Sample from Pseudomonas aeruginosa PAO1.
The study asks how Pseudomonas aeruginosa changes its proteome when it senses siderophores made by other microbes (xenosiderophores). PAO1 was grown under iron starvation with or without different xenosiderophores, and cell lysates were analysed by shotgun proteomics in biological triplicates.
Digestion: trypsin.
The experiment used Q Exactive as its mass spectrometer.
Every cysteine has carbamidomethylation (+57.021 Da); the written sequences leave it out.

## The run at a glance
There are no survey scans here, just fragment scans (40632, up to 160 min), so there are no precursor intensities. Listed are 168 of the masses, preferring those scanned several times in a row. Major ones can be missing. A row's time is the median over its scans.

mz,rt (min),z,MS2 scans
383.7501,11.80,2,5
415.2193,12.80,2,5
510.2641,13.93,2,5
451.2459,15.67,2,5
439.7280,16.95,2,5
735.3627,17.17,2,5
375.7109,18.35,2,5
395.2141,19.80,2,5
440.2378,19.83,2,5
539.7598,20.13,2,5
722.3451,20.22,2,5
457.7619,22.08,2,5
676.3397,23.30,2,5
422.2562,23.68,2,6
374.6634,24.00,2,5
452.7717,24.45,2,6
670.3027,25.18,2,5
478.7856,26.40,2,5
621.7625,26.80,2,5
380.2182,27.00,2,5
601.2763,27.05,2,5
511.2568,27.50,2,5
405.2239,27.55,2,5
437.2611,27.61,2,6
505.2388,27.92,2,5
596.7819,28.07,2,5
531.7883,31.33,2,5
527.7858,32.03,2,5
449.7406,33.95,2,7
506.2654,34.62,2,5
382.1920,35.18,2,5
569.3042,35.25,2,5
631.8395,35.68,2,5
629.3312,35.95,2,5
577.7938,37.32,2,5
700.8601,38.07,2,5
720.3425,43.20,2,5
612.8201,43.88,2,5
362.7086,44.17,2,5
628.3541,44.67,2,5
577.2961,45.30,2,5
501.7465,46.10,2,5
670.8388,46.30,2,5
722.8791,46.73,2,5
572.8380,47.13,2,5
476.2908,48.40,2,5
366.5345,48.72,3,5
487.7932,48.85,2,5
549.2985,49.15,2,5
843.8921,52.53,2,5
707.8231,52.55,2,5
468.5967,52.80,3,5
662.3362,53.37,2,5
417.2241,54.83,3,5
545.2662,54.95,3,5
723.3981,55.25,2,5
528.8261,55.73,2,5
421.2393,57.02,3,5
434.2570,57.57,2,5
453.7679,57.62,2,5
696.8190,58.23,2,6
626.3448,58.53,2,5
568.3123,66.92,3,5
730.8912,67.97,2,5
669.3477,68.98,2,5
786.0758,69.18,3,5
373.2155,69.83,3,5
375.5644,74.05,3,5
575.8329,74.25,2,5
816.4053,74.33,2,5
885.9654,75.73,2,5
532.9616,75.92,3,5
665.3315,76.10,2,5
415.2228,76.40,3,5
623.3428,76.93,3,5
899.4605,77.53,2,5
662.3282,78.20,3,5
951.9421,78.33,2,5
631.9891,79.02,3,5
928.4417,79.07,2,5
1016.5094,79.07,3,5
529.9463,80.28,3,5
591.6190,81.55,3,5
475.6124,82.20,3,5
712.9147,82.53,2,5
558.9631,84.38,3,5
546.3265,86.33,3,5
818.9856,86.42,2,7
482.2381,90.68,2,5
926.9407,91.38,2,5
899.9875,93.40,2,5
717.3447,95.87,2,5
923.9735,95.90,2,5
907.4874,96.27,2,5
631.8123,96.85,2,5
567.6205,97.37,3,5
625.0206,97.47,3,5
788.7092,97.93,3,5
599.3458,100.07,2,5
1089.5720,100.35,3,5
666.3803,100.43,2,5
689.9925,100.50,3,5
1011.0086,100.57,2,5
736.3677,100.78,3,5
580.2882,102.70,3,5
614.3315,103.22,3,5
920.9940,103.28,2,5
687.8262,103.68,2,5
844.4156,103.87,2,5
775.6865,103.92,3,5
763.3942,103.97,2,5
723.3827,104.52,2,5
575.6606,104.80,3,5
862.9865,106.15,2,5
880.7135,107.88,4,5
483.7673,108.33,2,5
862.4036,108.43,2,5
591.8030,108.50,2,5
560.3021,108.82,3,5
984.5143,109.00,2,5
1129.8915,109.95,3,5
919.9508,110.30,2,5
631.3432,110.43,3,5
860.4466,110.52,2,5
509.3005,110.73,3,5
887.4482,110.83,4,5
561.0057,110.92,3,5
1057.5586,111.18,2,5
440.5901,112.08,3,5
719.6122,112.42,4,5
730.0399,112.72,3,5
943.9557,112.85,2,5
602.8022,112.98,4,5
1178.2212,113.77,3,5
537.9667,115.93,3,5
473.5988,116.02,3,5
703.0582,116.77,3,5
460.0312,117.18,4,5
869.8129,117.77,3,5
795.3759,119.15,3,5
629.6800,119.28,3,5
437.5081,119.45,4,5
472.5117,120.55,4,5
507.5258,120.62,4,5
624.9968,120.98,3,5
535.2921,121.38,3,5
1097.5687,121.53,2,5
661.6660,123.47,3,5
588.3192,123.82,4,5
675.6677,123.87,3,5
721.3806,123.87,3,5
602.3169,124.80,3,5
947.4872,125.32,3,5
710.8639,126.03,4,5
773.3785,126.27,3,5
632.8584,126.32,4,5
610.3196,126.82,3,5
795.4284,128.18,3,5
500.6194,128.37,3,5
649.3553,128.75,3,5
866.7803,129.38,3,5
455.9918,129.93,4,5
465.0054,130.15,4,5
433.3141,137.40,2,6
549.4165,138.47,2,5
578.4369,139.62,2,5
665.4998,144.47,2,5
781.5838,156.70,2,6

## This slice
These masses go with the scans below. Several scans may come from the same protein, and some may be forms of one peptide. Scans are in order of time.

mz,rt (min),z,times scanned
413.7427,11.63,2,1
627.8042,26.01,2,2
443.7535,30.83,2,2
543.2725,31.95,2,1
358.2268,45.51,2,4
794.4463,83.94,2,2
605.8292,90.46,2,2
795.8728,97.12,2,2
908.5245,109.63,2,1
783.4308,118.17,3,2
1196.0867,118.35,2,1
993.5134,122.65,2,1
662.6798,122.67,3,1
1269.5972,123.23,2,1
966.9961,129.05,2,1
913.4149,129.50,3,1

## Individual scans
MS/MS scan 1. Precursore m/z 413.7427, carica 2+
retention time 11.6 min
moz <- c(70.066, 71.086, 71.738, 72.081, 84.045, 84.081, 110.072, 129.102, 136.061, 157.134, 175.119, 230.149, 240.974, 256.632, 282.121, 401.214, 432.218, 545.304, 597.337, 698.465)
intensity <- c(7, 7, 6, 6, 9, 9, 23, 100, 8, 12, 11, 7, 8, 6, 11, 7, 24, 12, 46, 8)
Interpreted peaks: 175.12 (y1 +R) | 401.21 (y3 +PE) | 597.34 (y5 +PV) | 230.15 (b2 +TK) | 70.07 (immonium P) | 72.08 (immonium V) | 84.05 (immonium E-H2O) | 84.08 (immonium K-NH3)
Potential peptides:
- TKPVPER: 75%
- another sequence or form: 25%
From: Cytochrome b (PA4430, Q9HVY5), if the peptide is right

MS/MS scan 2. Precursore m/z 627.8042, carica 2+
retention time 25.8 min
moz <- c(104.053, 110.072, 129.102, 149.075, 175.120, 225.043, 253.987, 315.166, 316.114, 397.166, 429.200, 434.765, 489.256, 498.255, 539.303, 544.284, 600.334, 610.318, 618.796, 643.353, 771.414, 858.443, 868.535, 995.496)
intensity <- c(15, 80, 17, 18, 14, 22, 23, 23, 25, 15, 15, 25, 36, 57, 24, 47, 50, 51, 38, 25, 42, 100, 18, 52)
Interpreted peaks: 175.12 (y1 +R) | 544.28 (y5) | 643.35 (y6 +V) | 771.41 (y7 +Q) | 858.44 (y8 +S) | 995.50 (y9 +H) | 498.26 (y9^2+) | 397.17 (b3 +MQH) | 618.80 (p-H2O^2+) | 315.17 (int. SQV) | 104.05 (immonium M) | 110.07 (immonium H)
Potential peptides:
- MQHSQVSPNAR: 99%
From: Cyanate hydratase (cynS, Q9I263)

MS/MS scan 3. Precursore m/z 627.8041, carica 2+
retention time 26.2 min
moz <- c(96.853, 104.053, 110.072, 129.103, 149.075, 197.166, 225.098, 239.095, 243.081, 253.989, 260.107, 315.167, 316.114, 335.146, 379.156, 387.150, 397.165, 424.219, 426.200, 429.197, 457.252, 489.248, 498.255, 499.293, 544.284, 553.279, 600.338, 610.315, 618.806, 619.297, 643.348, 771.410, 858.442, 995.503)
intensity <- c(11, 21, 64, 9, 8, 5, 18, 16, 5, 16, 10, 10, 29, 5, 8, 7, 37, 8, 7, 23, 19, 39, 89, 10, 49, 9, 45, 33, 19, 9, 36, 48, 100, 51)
The same precursor as scan 2 and at about the same time. The peaks in common include scan 2's b3, y5, y6, y7, y8, y9 and y9^2+.
Interpreted peaks: 457.25 (y4) | 544.28 (y5 +S) | 643.35 (y6 +V) | 771.41 (y7 +Q) | 858.44 (y8 +S) | 995.50 (y9 +H) | 498.26 (y9^2+) | 260.11 (b2 +MQ) | 397.17 (b3 +H) | 489.25 (y9-H2O^2+) | 553.28 (y10-H2O^2+) | 243.08 (b2-NH3) | 379.16 (b3-H2O) | 619.30 (p-NH3^2+) | 225.10 (int. HS) | 315.17 (int. SQV) | 104.05 (immonium M) | 110.07 (immonium H)
Potential peptides:
- MQHSQVSPNAR: 99%
From: Cyanate hydratase (cynS, Q9I263)

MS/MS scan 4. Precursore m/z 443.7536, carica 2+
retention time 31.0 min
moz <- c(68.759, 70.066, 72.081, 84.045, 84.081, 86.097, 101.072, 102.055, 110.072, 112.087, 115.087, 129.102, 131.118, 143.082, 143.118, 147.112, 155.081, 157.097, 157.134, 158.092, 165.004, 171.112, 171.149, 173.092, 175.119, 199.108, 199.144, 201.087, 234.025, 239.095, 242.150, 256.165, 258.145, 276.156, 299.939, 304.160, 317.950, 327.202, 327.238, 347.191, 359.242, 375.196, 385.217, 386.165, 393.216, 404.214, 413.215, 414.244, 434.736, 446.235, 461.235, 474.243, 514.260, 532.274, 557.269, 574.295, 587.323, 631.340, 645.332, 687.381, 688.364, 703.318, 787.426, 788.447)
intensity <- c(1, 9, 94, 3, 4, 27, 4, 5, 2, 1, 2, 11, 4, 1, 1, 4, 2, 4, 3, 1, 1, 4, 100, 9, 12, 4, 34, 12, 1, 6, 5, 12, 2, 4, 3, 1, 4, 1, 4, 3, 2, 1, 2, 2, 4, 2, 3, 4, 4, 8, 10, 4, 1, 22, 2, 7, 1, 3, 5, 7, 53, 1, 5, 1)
Interpreted peaks: 147.11 (y1 +K) | 276.16 (y2 +E) | 347.19 (y3 +A) | 404.21 (y4 +G) | 461.24 (y5 +G) | 532.27 (y6 +A) | 631.34 (y7 +V) | 688.36 (y8 +G) | 787.43 (y9 +V) | 199.14 (b2 +VV) | 256.17 (b3 +G) | 129.10 (y1-H2O) | 258.15 (y2-H2O) | 514.26 (y6-H2O) | 385.22 (y9-H2O^2+) | 171.15 (a2) | 143.12 (int. VA-CO) | 157.10 (int. VG) | 171.11 (int. VA) | 173.09 (int. AE-CO) | 201.09 (int. AE) | 327.20 (int. VGVA) | 72.08 (immonium V) | 84.05 (immonium E-H2O) | 84.08 (immonium K-NH3) | 102.06 (immonium E)
Potential peptides:
- VVGVAGGAEK: 99%
From: Enoyl reductase (ER) domain-containing protein (PA2197, Q9I1S0)

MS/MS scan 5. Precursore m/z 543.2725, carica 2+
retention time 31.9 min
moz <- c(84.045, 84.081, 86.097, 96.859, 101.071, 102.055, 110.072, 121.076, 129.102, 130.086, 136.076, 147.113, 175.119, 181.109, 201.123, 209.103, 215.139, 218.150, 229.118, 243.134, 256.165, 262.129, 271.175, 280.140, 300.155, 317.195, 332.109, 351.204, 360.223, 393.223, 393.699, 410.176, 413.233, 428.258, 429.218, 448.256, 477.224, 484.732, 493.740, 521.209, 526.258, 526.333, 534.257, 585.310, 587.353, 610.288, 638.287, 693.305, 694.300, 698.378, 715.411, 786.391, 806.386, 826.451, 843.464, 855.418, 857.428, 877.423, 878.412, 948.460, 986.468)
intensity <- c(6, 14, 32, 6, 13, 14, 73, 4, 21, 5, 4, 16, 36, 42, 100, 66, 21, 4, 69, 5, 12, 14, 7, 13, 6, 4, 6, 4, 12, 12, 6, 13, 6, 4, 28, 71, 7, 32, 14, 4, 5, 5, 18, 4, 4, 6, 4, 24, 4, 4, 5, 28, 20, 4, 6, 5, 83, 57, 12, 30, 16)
Interpreted peaks: 147.11 (y1 +K) | 351.20 (y3 +GF) | 448.26 (y4 +P) | 585.31 (y5 +H) | 786.39 (y7 +SN) | 393.70 (y7^2+) | 857.43 (y8 +A) | 429.22 (y8^2+) | 986.47 (y9 +E) | 493.74 (y9^2+) | 229.12 (b2 +VE) | 300.16 (b3 +A) | 638.29 (b6 +SNH) | 129.10 (y1-H2O) | 130.09 (y1-NH3) | 484.73 (y9-H2O^2+) | 201.12 (a2) | 410.18 (int. ASNH) | 84.05 (immonium E-H2O) | 84.08 (immonium K-NH3) | 102.06 (immonium E) | 110.07 (immonium H)
Potential peptides:
- VEASNHPGFK: 99%
From: Enoyl reductase (ER) domain-containing protein (PA2197, Q9I1S0)

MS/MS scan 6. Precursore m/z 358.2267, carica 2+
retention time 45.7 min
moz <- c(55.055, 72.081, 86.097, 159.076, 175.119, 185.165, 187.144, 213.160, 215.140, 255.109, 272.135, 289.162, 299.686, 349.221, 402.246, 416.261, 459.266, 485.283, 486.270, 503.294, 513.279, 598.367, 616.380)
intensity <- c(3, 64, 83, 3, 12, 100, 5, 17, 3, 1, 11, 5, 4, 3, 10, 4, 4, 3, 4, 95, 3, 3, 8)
Interpreted peaks: 175.12 (y1 +R) | 416.26 (y4 +GLA) | 503.29 (y5 +S) | 616.38 (y6 +L) | 213.16 (b2 +VL) | 485.28 (y5-H2O) | 486.27 (y5-NH3) | 598.37 (y6-H2O) | 299.69 (y6-H2O^2+) | 185.17 (a2) | 349.22 (p-H2O^2+) | 72.08 (immonium V) | 86.10 (immonium L/I)
Potential peptides:
- VLSGLAR: 80%
- another sequence or form: 20%
From: Malonyl CoA-acyl carrier protein transacylase (PA0214, Q9I6S4), if the peptide is right

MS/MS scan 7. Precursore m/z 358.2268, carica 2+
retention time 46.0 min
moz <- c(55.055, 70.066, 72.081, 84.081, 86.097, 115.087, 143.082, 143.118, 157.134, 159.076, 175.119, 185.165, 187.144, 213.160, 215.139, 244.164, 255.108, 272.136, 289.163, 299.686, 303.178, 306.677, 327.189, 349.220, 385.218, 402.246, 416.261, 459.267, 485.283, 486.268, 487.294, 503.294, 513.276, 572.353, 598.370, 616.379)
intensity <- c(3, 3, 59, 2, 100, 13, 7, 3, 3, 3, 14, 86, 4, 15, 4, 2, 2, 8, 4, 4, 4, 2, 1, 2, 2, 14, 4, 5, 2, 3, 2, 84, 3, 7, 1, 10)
Interpreted peaks: 175.12 (y1 +R) | 416.26 (y4 +GLA) | 503.29 (y5 +S) | 616.38 (y6 +L) | 213.16 (b2 +VL) | 485.28 (y5-H2O) | 486.27 (y5-NH3) | 598.37 (y6-H2O) | 299.69 (y6-H2O^2+) | 185.17 (a2) | 349.22 (p-H2O^2+) | 72.08 (immonium V) | 86.10 (immonium L/I)
Potential peptides:
- VLSGLAR: 40%
- VISIAGR: 30%
- another sequence or form: 30%
From: Malonyl CoA-acyl carrier protein transacylase (PA0214, Q9I6S4), if the peptide is right

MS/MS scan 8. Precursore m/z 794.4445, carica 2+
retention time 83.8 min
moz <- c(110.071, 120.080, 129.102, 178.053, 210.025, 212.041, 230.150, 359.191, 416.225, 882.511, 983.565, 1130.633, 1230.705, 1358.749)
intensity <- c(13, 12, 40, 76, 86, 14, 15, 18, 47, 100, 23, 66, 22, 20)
Interpreted peaks: 882.51 (y8) | 983.57 (y9 +T) | 1130.63 (y10 +F) | 1358.75 (y12 +EV) | 230.15 (b2 +TK) | 359.19 (b3 +E) | 120.08 (immonium F)
Potential peptides:
- TKEVFTPLVGNQVR: 90%
From: Cysteine--tRNA ligase (cysS, Q9I2U7)

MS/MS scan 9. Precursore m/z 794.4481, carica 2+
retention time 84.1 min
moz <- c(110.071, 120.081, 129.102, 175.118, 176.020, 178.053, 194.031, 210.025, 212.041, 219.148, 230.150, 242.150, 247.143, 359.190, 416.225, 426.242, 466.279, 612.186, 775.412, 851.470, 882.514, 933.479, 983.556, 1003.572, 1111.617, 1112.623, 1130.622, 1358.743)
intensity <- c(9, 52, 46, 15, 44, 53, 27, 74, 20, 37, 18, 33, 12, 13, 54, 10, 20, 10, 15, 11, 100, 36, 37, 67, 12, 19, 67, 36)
The same precursor as scan 8 and at about the same time. The peaks in common include that scan's b2, b3, y8, y9, y10 and y12.
Interpreted peaks: 175.12 (y1 +R) | 882.51 (y8) | 983.56 (y9 +T) | 1130.62 (y10 +F) | 1358.74 (y12 +EV) | 230.15 (b2 +TK) | 359.19 (b3 +E) | 1112.62 (y10-H2O) | 120.08 (immonium F)
Potential peptides:
- TKEVFTPLVGNQVR: 90%
From: Cysteine--tRNA ligase (cysS, Q9I2U7)

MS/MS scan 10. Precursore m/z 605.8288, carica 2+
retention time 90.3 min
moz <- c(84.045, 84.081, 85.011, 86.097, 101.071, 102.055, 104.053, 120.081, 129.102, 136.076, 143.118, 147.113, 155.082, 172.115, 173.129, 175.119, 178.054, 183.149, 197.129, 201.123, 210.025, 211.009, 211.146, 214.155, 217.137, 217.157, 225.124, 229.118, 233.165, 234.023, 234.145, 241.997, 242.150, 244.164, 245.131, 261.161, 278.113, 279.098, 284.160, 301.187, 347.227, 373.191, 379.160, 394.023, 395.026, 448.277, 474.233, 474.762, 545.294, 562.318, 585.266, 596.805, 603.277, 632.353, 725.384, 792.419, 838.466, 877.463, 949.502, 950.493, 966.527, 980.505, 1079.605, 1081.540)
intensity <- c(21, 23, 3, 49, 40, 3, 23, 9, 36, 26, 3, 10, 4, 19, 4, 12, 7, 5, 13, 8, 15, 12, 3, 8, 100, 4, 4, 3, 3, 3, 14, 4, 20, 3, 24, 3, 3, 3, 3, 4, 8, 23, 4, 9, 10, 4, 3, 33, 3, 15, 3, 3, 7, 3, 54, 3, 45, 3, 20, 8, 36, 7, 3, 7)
Interpreted peaks: 147.11 (y1 +K) | 234.15 (y2 +S) | 347.23 (y3 +L) | 448.28 (y4 +T) | 562.32 (y5 +N) | 725.38 (y6 +Y) | 838.47 (y7 +I) | 966.53 (y8 +Q) | 1079.61 (y9 +L) | 245.13 (b2 +ML) | 373.19 (b3 +Q) | 129.10 (y1-H2O) | 545.29 (y5-NH3) | 949.50 (y8-NH3) | 474.76 (y8-H2O^2+) | 217.14 (a2) | 173.13 (int. LS-CO) | 201.12 (int. LS) | 214.16 (int. LQ-CO) | 242.15 (int. LQ) | 278.11 (int. YN) | 379.16 (int. YNT) | 84.05 (immonium Q-NH3) | 84.08 (immonium K-NH3) | 86.10 (immonium L/I) | 101.07 (immonium Q) | 104.05 (immonium M) | 136.08 (immonium Y)
Potential peptides:
- MLQIYNTLSK: 99%
From: Cysteine--tRNA ligase (cysS, Q9I2U7)

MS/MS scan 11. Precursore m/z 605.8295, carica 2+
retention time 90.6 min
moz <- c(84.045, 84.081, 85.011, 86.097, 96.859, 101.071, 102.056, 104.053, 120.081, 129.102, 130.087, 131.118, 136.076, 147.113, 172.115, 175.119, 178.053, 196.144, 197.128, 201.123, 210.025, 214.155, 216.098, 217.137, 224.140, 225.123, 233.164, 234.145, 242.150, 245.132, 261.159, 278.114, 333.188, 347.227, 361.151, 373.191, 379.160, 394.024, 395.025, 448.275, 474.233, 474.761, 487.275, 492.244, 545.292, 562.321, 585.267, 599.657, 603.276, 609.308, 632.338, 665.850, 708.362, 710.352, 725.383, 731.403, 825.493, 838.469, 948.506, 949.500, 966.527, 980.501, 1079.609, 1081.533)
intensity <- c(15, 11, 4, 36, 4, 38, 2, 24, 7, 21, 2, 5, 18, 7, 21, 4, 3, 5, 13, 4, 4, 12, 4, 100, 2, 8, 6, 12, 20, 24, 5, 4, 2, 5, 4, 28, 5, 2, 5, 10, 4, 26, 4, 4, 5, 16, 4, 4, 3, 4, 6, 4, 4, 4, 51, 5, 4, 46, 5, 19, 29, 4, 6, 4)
Same precursor as scan 10 and at about the same time. The peaks in common include scan 10's y2, y3, y4, y5, y6, y7, y8 and y9.
Interpreted peaks: 147.11 (y1 +K) | 234.15 (y2 +S) | 347.23 (y3 +L) | 448.28 (y4 +T) | 562.32 (y5 +N) | 725.38 (y6 +Y) | 838.47 (y7 +I) | 966.53 (y8 +Q) | 1079.61 (y9 +L) | 245.13 (b2 +ML) | 373.19 (b3 +Q) | 129.10 (y1-H2O) | 130.09 (y1-NH3) | 545.29 (y5-NH3) | 708.36 (y6-NH3) | 949.50 (y8-NH3) | 474.76 (y8-H2O^2+) | 217.14 (a2) | 201.12 (int. LS) | 214.16 (int. LQ-CO) | 216.10 (int. NT) | 242.15 (int. LQ) | 278.11 (int. YN) | 361.15 (int. YNT-H2O) | 379.16 (int. YNT) | 492.24 (int. IYNT) | 84.05 (immonium Q-NH3) | 84.08 (immonium K-NH3) | 86.10 (immonium L/I) | 101.07 (immonium Q) | 104.05 (immonium M) | 136.08 (immonium Y)
Potential peptides:
- MLQIYNTLSK: 99%
From: Cysteine--tRNA ligase (cysS, Q9I2U7)

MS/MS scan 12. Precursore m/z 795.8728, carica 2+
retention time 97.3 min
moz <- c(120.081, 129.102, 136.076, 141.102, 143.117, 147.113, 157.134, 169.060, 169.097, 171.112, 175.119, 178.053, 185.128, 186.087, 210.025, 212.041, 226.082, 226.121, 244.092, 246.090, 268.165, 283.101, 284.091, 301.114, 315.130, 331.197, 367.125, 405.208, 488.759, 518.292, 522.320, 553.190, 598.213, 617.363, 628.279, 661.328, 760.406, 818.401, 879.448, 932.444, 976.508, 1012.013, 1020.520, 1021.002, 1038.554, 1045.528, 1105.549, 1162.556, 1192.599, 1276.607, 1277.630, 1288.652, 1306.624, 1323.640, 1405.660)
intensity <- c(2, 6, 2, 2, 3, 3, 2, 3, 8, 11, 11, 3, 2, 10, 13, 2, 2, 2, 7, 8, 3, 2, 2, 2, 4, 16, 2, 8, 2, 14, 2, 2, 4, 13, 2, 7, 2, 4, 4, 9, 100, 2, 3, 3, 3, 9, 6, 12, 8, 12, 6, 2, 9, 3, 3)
Interpreted peaks: 175.12 (y1 +R) | 405.21 (y3 +TE) | 518.29 (y4 +L) | 617.36 (y5 +V) | 879.45 (y7 +FD) | 976.51 (y8 +P) | 488.76 (y8^2+) | 1105.55 (y9 +E) | 1162.56 (y10 +G) | 1276.61 (y11 +N) | 1405.66 (y12 +E) | 186.09 (b2 +AN) | 315.13 (b3 +E) | 169.06 (b2-NH3) | 598.21 (b6-NH3) | 226.08 (int. NE-H2O) | 244.09 (int. NE) | 283.10 (int. ENG-H2O) | 301.11 (int. ENG) | 120.08 (immonium F)
Potential peptides:
- ANENGEPFDVLTER: 99%
From: Cysteine--tRNA ligase (cysS, Q9I2U7)

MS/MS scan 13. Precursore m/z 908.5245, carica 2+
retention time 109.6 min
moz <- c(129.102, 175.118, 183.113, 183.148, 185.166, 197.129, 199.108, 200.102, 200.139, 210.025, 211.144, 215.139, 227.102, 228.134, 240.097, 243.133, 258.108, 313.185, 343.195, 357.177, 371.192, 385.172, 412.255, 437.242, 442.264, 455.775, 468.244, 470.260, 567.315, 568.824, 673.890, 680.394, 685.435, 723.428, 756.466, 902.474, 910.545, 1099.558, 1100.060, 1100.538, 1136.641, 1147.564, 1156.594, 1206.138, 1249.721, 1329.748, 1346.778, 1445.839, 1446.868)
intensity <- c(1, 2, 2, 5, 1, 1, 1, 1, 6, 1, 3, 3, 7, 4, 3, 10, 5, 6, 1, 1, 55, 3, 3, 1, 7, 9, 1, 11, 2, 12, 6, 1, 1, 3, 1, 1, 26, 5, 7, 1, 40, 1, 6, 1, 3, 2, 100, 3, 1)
Interpreted peaks: 175.12 (y1 +R) | 685.44 (y6) | 756.47 (y7 +A) | 910.55 (y9 +PG) | 455.78 (y9^2+) | 1136.64 (y11 +PE) | 568.82 (y11^2+) | 1249.72 (y12 +L) | 1346.78 (y13 +P) | 673.89 (y13^2+) | 1445.84 (y14 +V) | 723.43 (y14^2+) | 243.13 (b2 +IE) | 371.19 (b3 +Q) | 470.26 (b4 +V) | 567.32 (b5 +P) | 680.39 (b6 +L) | 1329.75 (y13-NH3) | 215.14 (a2) | 343.20 (a3) | 442.26 (a4) | 183.15 (int. PL-CO) | 197.13 (int. VP) | 199.11 (int. PE-CO) | 200.14 (int. QV-CO) | 211.14 (int. PL) | 227.10 (int. PE) | 228.13 (int. QV) | 240.10 (int. EQ-H2O) | 258.11 (int. EQ) | 357.18 (int. EQV)
Potential peptides:
- IEQVPLPEPGAGQVLLR: 99%
From: Enoyl reductase (ER) domain-containing protein (PA2197, Q9I1S0)

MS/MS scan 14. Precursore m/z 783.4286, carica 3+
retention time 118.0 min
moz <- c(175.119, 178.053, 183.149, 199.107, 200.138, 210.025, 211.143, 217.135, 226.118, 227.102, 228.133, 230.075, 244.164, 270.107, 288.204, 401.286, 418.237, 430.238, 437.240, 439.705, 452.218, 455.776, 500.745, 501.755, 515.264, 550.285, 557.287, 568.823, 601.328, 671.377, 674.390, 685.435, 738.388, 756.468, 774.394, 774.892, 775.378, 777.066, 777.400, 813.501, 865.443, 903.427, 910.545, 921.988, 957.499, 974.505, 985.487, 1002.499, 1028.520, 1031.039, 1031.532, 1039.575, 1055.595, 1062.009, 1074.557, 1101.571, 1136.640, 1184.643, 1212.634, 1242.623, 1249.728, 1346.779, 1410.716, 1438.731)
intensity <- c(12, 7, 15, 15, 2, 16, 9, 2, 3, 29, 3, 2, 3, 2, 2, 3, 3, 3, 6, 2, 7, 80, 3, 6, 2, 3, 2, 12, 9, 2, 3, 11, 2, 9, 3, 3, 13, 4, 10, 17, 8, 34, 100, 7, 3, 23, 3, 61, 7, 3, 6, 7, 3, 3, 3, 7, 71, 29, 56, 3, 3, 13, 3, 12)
Compared with scan 13, this peptide measures about 532.23 Da heavier. The peaks in common include scan 13's y6, y7, y9, y9^2+, y11, y11^2+, y12 and y13. Shifted by that mass: scan 13's b2 to 775.38 (b6 here), b3 to 903.43 (b7 here), b4 to 1002.50 (b8 here), b6 to 1212.63 (b10 here).
Interpreted peaks: 175.12 (y1 +R) | 288.20 (y2 +L) | 401.29 (y3 +L) | 685.44 (y6 +GQV) | 756.47 (y7 +A) | 813.50 (y8 +G) | 910.55 (y9 +P) | 455.78 (y9^2+) | 1136.64 (y11 +PE) | 568.82 (y11^2+) | 1249.73 (y12 +L) | 1346.78 (y13 +P) | 230.08 (b2 +DN) | 775.38 (b6) | 903.43 (b7 +Q) | 452.22 (b7^2+) | 1002.50 (b8 +V) | 501.76 (b8^2+) | 550.29 (b9^2+ +P) | 1212.63 (b10 +L) | 1438.73 (b12 +PE) | 974.51 (b18^2+) | 1031.04 (b19^2+ +L) | 1184.64 (a10) | 183.15 (int. PL-CO) | 199.11 (int. PE-CO) | 200.14 (int. QV-CO) | 211.14 (int. PL) | 226.12 (int. PGA) | 227.10 (int. PE) | 228.13 (int. QV) | 437.24 (int. PLPE)
Potential peptides:
- DNFRIEQVPLPEPGAGQVLLR: 99%
From: Enoyl reductase (ER) domain-containing protein (PA2197, Q9I1S0)

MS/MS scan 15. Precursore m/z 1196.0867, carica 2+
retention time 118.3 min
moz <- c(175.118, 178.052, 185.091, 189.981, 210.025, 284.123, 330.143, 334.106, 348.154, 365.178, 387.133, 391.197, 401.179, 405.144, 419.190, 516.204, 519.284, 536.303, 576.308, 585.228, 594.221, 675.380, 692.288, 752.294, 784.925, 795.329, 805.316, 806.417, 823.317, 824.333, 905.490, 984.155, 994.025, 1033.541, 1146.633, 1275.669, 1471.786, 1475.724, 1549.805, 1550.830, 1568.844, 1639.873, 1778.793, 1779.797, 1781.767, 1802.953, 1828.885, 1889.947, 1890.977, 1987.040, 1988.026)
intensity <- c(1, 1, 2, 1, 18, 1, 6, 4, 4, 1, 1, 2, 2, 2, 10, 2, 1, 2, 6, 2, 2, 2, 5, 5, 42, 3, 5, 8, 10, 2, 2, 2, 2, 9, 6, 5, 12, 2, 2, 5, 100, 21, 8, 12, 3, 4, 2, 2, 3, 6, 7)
Interpreted peaks: 175.12 (y1 +R) | 519.28 (y5) | 576.31 (y6 +G) | 675.38 (y7 +V) | 806.42 (y8 +M) | 905.49 (y9 +V) | 1033.54 (y11 +GA) | 1146.63 (y12 +L) | 1275.67 (y13 +E) | 1471.79 (y15 +PV) | 1568.84 (y16 +P) | 784.93 (y16^2+) | 1639.87 (y17 +A) | 1802.95 (y18 +Y) | 1889.95 (y19 +S) | 1987.04 (y20 +P) | 994.03 (y20^2+) | 334.11 (b3 +MSD) | 405.14 (b4 +A) | 752.29 (b7 +PSY) | 823.32 (b8 +A) | 1550.83 (y16-H2O) | 387.13 (b4-H2O) | 805.32 (b8-H2O) | 795.33 (a8) | 185.09 (int. PS) | 284.12 (int. DAP) | 330.14 (int. PSY-H2O) | 348.15 (int. PSY) | 419.19 (int. APSY) | 536.30 (int. PPVEL)
Potential peptides:
- MSDAPSYAPPVELGAVMVGGTVSR: 99%
From: Enoyl reductase (ER) domain-containing protein (PA2197, Q9I1S0)

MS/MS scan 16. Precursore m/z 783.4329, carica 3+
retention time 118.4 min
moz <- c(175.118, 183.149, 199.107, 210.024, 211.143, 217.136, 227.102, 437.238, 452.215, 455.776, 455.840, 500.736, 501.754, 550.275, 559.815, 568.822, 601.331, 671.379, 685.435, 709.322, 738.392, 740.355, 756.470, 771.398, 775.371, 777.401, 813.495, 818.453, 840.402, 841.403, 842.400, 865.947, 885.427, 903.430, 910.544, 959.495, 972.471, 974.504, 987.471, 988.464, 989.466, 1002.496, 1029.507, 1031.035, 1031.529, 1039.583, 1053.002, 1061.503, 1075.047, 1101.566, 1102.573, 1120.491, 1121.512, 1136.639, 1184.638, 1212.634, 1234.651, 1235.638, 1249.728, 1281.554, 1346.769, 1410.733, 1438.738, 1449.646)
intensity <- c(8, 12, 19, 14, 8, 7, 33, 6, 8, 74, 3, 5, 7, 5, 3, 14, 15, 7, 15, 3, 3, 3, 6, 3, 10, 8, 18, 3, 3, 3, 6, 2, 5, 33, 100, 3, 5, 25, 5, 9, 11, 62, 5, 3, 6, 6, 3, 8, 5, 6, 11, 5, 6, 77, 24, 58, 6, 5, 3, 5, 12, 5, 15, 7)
Same precursor as scan 14 and at about the same time. The peaks in common include that scan's y7, y8, y9, y9^2+, y11, y11^2+, y12 and y13.
Interpreted peaks: 175.12 (y1 +R) | 685.44 (y6) | 756.47 (y7 +A) | 813.50 (y8 +G) | 910.54 (y9 +P) | 455.78 (y9^2+) | 1039.58 (y10 +E) | 1136.64 (y11 +P) | 568.82 (y11^2+) | 1249.73 (y12 +L) | 1346.77 (y13 +P) | 775.37 (b6) | 903.43 (b7 +Q) | 452.22 (b7^2+) | 1002.50 (b8 +V) | 501.75 (b8^2+) | 550.28 (b9^2+ +P) | 1212.63 (b10 +L) | 1438.74 (b12 +PE) | 974.50 (b18^2+) | 1031.04 (b19^2+ +L) | 559.82 (y11-H2O^2+) | 885.43 (b7-H2O) | 1184.64 (a10) | 1410.73 (a12) | 183.15 (int. PL-CO) | 199.11 (int. PE-CO) | 211.14 (int. PL) | 227.10 (int. PE) | 437.24 (int. PLPE) | 1031.53 (b19^2+ iso1)
Potential peptides:
- DNFRIEQVPLPEPGAGQVLLR: 99%
From: Enoyl reductase (ER) domain-containing protein (PA2197, Q9I1S0)

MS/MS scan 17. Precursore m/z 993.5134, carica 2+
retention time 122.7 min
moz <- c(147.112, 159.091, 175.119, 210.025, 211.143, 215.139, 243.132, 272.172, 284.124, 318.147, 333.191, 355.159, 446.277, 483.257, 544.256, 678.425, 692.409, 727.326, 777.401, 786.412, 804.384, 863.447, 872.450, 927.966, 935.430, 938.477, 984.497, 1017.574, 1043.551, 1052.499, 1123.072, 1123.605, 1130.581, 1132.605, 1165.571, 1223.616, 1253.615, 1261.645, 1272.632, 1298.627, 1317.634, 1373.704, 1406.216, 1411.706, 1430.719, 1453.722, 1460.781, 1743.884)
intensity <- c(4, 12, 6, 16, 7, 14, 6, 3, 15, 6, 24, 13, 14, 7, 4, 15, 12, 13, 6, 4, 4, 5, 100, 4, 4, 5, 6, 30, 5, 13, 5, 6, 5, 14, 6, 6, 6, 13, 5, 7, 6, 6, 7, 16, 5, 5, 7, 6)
Interpreted peaks: 147.11 (y1 +K) | 333.19 (y2 +W) | 446.28 (y3 +L) | 692.41 (y5 +FV) | 1017.57 (y8 +PLD) | 1132.61 (y9 +D) | 1261.65 (y10 +E) | 1460.78 (y12 +AK) | 1743.88 (y15 +PGE) | 872.45 (y15^2+) | 243.13 (b2 +IE) | 786.41 (y13-H2O^2+) | 863.45 (y15-H2O^2+) | 927.97 (y16-H2O^2+) | 215.14 (a2) | 984.50 (p-H2O^2+) | 211.14 (int. PL) | 284.12 (int. EPG) | 355.16 (int. PGEA) | 483.26 (int. PGEAK) | 159.09 (immonium W)
Potential peptides:
- IEPGEAKEDPLDFVLWK: 99%
From: Cysteine--tRNA ligase (cysS, Q9I2U7)

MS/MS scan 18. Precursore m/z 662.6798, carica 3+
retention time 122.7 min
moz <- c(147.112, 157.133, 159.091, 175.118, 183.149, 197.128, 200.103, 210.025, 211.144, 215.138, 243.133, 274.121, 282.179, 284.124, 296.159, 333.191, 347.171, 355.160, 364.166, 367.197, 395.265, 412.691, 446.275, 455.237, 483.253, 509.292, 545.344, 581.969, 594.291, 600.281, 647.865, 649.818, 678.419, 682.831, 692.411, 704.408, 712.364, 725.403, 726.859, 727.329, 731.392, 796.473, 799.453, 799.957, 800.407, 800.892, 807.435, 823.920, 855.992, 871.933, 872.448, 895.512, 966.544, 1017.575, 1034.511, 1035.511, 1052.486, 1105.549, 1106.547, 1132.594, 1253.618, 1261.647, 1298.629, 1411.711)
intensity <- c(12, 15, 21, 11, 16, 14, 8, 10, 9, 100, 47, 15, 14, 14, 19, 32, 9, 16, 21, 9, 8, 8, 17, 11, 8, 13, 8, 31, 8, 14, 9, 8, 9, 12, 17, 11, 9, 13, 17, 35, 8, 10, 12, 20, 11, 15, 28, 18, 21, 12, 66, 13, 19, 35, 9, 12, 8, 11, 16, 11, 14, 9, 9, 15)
Same neutral mass as scan 17, in a different charge state and at about the same time. Recurring here: that scan's y1, y2, y3, y5, y8, y9, y10 and y15^2+.
Interpreted peaks: 147.11 (y1 +K) | 333.19 (y2 +W) | 446.28 (y3 +L) | 545.34 (y4 +V) | 692.41 (y5 +F) | 807.44 (y6 +D) | 1017.58 (y8 +PL) | 509.29 (y8^2+) | 1132.59 (y9 +D) | 1261.65 (y10 +E) | 823.92 (y14^2+) | 872.45 (y15^2+ +P) | 581.97 (y15^3+) | 243.13 (b2 +IE) | 215.14 (a2) | 183.15 (int. PL-CO) | 211.14 (int. PL) | 284.12 (int. EPG) | 355.16 (int. PGEA) | 483.25 (int. PGEAK) | 159.09 (immonium W)
Potential peptides:
- IEPGEAKEDPLDFVLWK: 99%
From: Cysteine--tRNA ligase (cysS, Q9I2U7)

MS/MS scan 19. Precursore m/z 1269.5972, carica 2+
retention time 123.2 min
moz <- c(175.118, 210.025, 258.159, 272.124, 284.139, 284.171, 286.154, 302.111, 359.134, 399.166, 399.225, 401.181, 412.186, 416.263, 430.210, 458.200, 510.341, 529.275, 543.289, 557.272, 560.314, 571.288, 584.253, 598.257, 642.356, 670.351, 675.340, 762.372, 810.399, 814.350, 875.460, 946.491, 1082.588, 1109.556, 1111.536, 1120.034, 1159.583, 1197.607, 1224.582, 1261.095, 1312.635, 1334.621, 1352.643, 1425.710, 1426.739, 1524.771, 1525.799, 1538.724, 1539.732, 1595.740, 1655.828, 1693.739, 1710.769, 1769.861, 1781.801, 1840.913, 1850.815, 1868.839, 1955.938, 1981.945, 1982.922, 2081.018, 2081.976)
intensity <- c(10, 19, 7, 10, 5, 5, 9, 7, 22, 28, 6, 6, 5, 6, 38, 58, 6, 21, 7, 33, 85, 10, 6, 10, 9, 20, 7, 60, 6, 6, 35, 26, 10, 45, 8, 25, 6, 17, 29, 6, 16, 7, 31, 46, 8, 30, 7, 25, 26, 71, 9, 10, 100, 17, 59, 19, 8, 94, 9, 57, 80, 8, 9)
Interpreted peaks: 175.12 (y1 +R) | 416.26 (y4 +GLA) | 560.31 (y6 +GS) | 675.34 (y7 +D) | 762.37 (y8 +S) | 875.46 (y9 +L) | 946.49 (y10 +A) | 1109.56 (y11 +Y) | 1224.58 (y12 +D) | 1352.64 (y13 +Q) | 1538.72 (y14 +W) | 1595.74 (y15 +G) | 1710.77 (y16 +N[Deamidated]) | 1781.80 (y17 +A) | 1868.84 (y18 +S) | 272.12 (b3 +VGD) | 458.20 (b4 +W) | 557.27 (b5 +V) | 670.35 (b6 +L) | 543.29 (y6-NH3) | 1334.62 (y13-H2O) | 1693.74 (y16-NH3) | 1850.82 (y18-H2O) | 430.21 (a4) | 529.28 (a5) | 642.36 (a6) | 1261.10 (p-NH3^2+) | 258.16 (int. WV-CO) | 286.15 (int. WV) | 302.11 (int. DW) | 359.13 (int. GDW) | 401.18 (int. DWV) | 1539.73 (y14 iso1)
Potential peptides:
- VGDWVLSAN[Deamidated]GWQDYALSDGSGLAR: 99%
From: Enoyl reductase (ER) domain-containing protein (PA2197, Q9I1S0)

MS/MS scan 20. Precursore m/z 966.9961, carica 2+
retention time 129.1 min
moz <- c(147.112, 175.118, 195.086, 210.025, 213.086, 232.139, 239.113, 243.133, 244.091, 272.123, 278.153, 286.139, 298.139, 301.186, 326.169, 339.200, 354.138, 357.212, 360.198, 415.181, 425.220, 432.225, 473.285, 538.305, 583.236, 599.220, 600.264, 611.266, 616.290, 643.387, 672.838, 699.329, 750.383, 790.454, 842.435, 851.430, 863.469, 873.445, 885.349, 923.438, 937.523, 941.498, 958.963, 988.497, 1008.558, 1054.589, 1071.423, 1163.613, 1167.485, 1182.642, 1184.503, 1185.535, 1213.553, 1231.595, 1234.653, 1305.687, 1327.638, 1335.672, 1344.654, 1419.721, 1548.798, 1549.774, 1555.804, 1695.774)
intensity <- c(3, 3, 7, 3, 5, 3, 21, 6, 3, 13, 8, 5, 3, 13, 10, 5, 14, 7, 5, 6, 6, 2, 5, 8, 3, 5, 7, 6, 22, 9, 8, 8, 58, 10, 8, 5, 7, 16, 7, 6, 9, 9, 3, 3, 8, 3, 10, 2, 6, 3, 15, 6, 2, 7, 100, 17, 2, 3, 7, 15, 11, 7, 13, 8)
Interpreted peaks: 175.12 (y1 +R) | 232.14 (y2 +G) | 360.20 (y3 +Q) | 473.29 (y4 +L) | 643.39 (y6 +GL) | 790.45 (y7 +F) | 937.52 (y8 +F) | 1008.56 (y9 +A) | 1234.65 (y11 +PE) | 1305.69 (y12 +A) | 1419.72 (y13 +N) | 272.12 (b3 +VDG) | 699.33 (b7) | 851.43 (y16-NH3^2+) | 611.27 (b6-NH3) | 286.14 (int. DGL) | 298.14 (int. APE) | 415.18 (int. DGLE)
Potential peptides:
- VDGLENAPEAFFGLLQGR: 99%
From: Enoyl reductase (ER) domain-containing protein (PA2197, Q9I1S0)
Likely also present: THDMNTANWIPDLFMK, charge 2, m/z 967.45; its peaks: 147.11 (y1) | 239.11 (b2) | 278.15 (y2) | 354.14 (b3) | 425.22 (y3) | 538.31 (y4) | 599.22 (b5) | 750.38 (y6) | 863.47 (y7) | 885.35 (b8) | 1071.42 (b9) | 1184.50 (b10) | 1335.67 (y11) | 1695.77 (y14)

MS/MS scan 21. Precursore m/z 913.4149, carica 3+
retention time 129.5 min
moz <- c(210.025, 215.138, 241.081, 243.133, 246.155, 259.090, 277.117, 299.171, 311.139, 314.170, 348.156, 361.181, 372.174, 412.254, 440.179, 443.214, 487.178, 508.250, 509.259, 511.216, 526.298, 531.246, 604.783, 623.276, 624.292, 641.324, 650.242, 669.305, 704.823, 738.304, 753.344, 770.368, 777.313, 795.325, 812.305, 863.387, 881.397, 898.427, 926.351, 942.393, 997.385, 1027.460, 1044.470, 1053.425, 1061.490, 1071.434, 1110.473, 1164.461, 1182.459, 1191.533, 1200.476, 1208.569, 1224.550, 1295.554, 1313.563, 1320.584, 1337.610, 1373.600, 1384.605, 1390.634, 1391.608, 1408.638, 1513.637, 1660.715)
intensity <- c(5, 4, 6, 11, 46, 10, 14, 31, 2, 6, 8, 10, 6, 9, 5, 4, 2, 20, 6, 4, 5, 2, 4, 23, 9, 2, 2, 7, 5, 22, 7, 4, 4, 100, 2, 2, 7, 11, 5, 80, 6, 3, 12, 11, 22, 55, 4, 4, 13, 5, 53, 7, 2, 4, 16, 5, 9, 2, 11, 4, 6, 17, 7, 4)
Interpreted peaks: none
Potential peptides: unidentified

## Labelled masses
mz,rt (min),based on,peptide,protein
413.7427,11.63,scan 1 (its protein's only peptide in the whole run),TKPVPER (uncertain),"Cytochrome b (Q9HVY5), if the peptide is right (rests on one peptide)"
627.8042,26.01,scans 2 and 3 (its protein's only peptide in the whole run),MQHSQVSPNAR,cynS (rests on one peptide)
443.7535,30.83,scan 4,VVGVAGGAEK,Enoyl reductase (ER) domain-containing protein (Q9I1S0)
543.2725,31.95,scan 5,VEASNHPGFK,Enoyl reductase (ER) domain-containing protein (Q9I1S0)
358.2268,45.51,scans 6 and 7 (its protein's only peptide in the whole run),VLSGLAR (uncertain),"Malonyl CoA-acyl carrier protein transacylase (Q9I6S4), if the peptide is right (rests on one peptide)"
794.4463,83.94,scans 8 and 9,TKEVFTPLVGNQVR,cysS
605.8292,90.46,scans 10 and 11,MLQIYNTLSK,cysS
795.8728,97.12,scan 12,ANENGEPFDVLTER,cysS
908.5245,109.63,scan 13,IEQVPLPEPGAGQVLLR,Enoyl reductase (ER) domain-containing protein (Q9I1S0)
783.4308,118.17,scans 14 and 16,DNFRIEQVPLPEPGAGQVLLR,Enoyl reductase (ER) domain-containing protein (Q9I1S0)
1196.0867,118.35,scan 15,MSDAPSYAPPVELGAVMVGGTVSR,Enoyl reductase (ER) domain-containing protein (Q9I1S0)
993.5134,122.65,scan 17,IEPGEAKEDPLDFVLWK,cysS
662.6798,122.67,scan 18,IEPGEAKEDPLDFVLWK,cysS
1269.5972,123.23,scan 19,VGDWVLSAN[Deamidated]GWQDYALSDGSGLAR,Enoyl reductase (ER) domain-containing protein (Q9I1S0)
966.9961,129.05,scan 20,VDGLENAPEAFFGLLQGR,Enoyl reductase (ER) domain-containing protein (Q9I1S0)
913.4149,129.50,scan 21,no label,-

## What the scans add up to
- Scans 4, 5, 13, 14, 15, 16, 19 and 20: 7 peptides of Enoyl reductase (ER) domain-containing protein (PA2197, Q9I1S0). These scans cover residues 24-44, 58-115, 177-186 and 315-332 of its 345 residues.
- Scans 8, 9, 10, 11, 12, 17 and 18: 4 peptides of Cysteine--tRNA ligase (cysS, Q9I2U7). These scans cover residues 1-24, 78-91 and 169-185 of its 460 residues.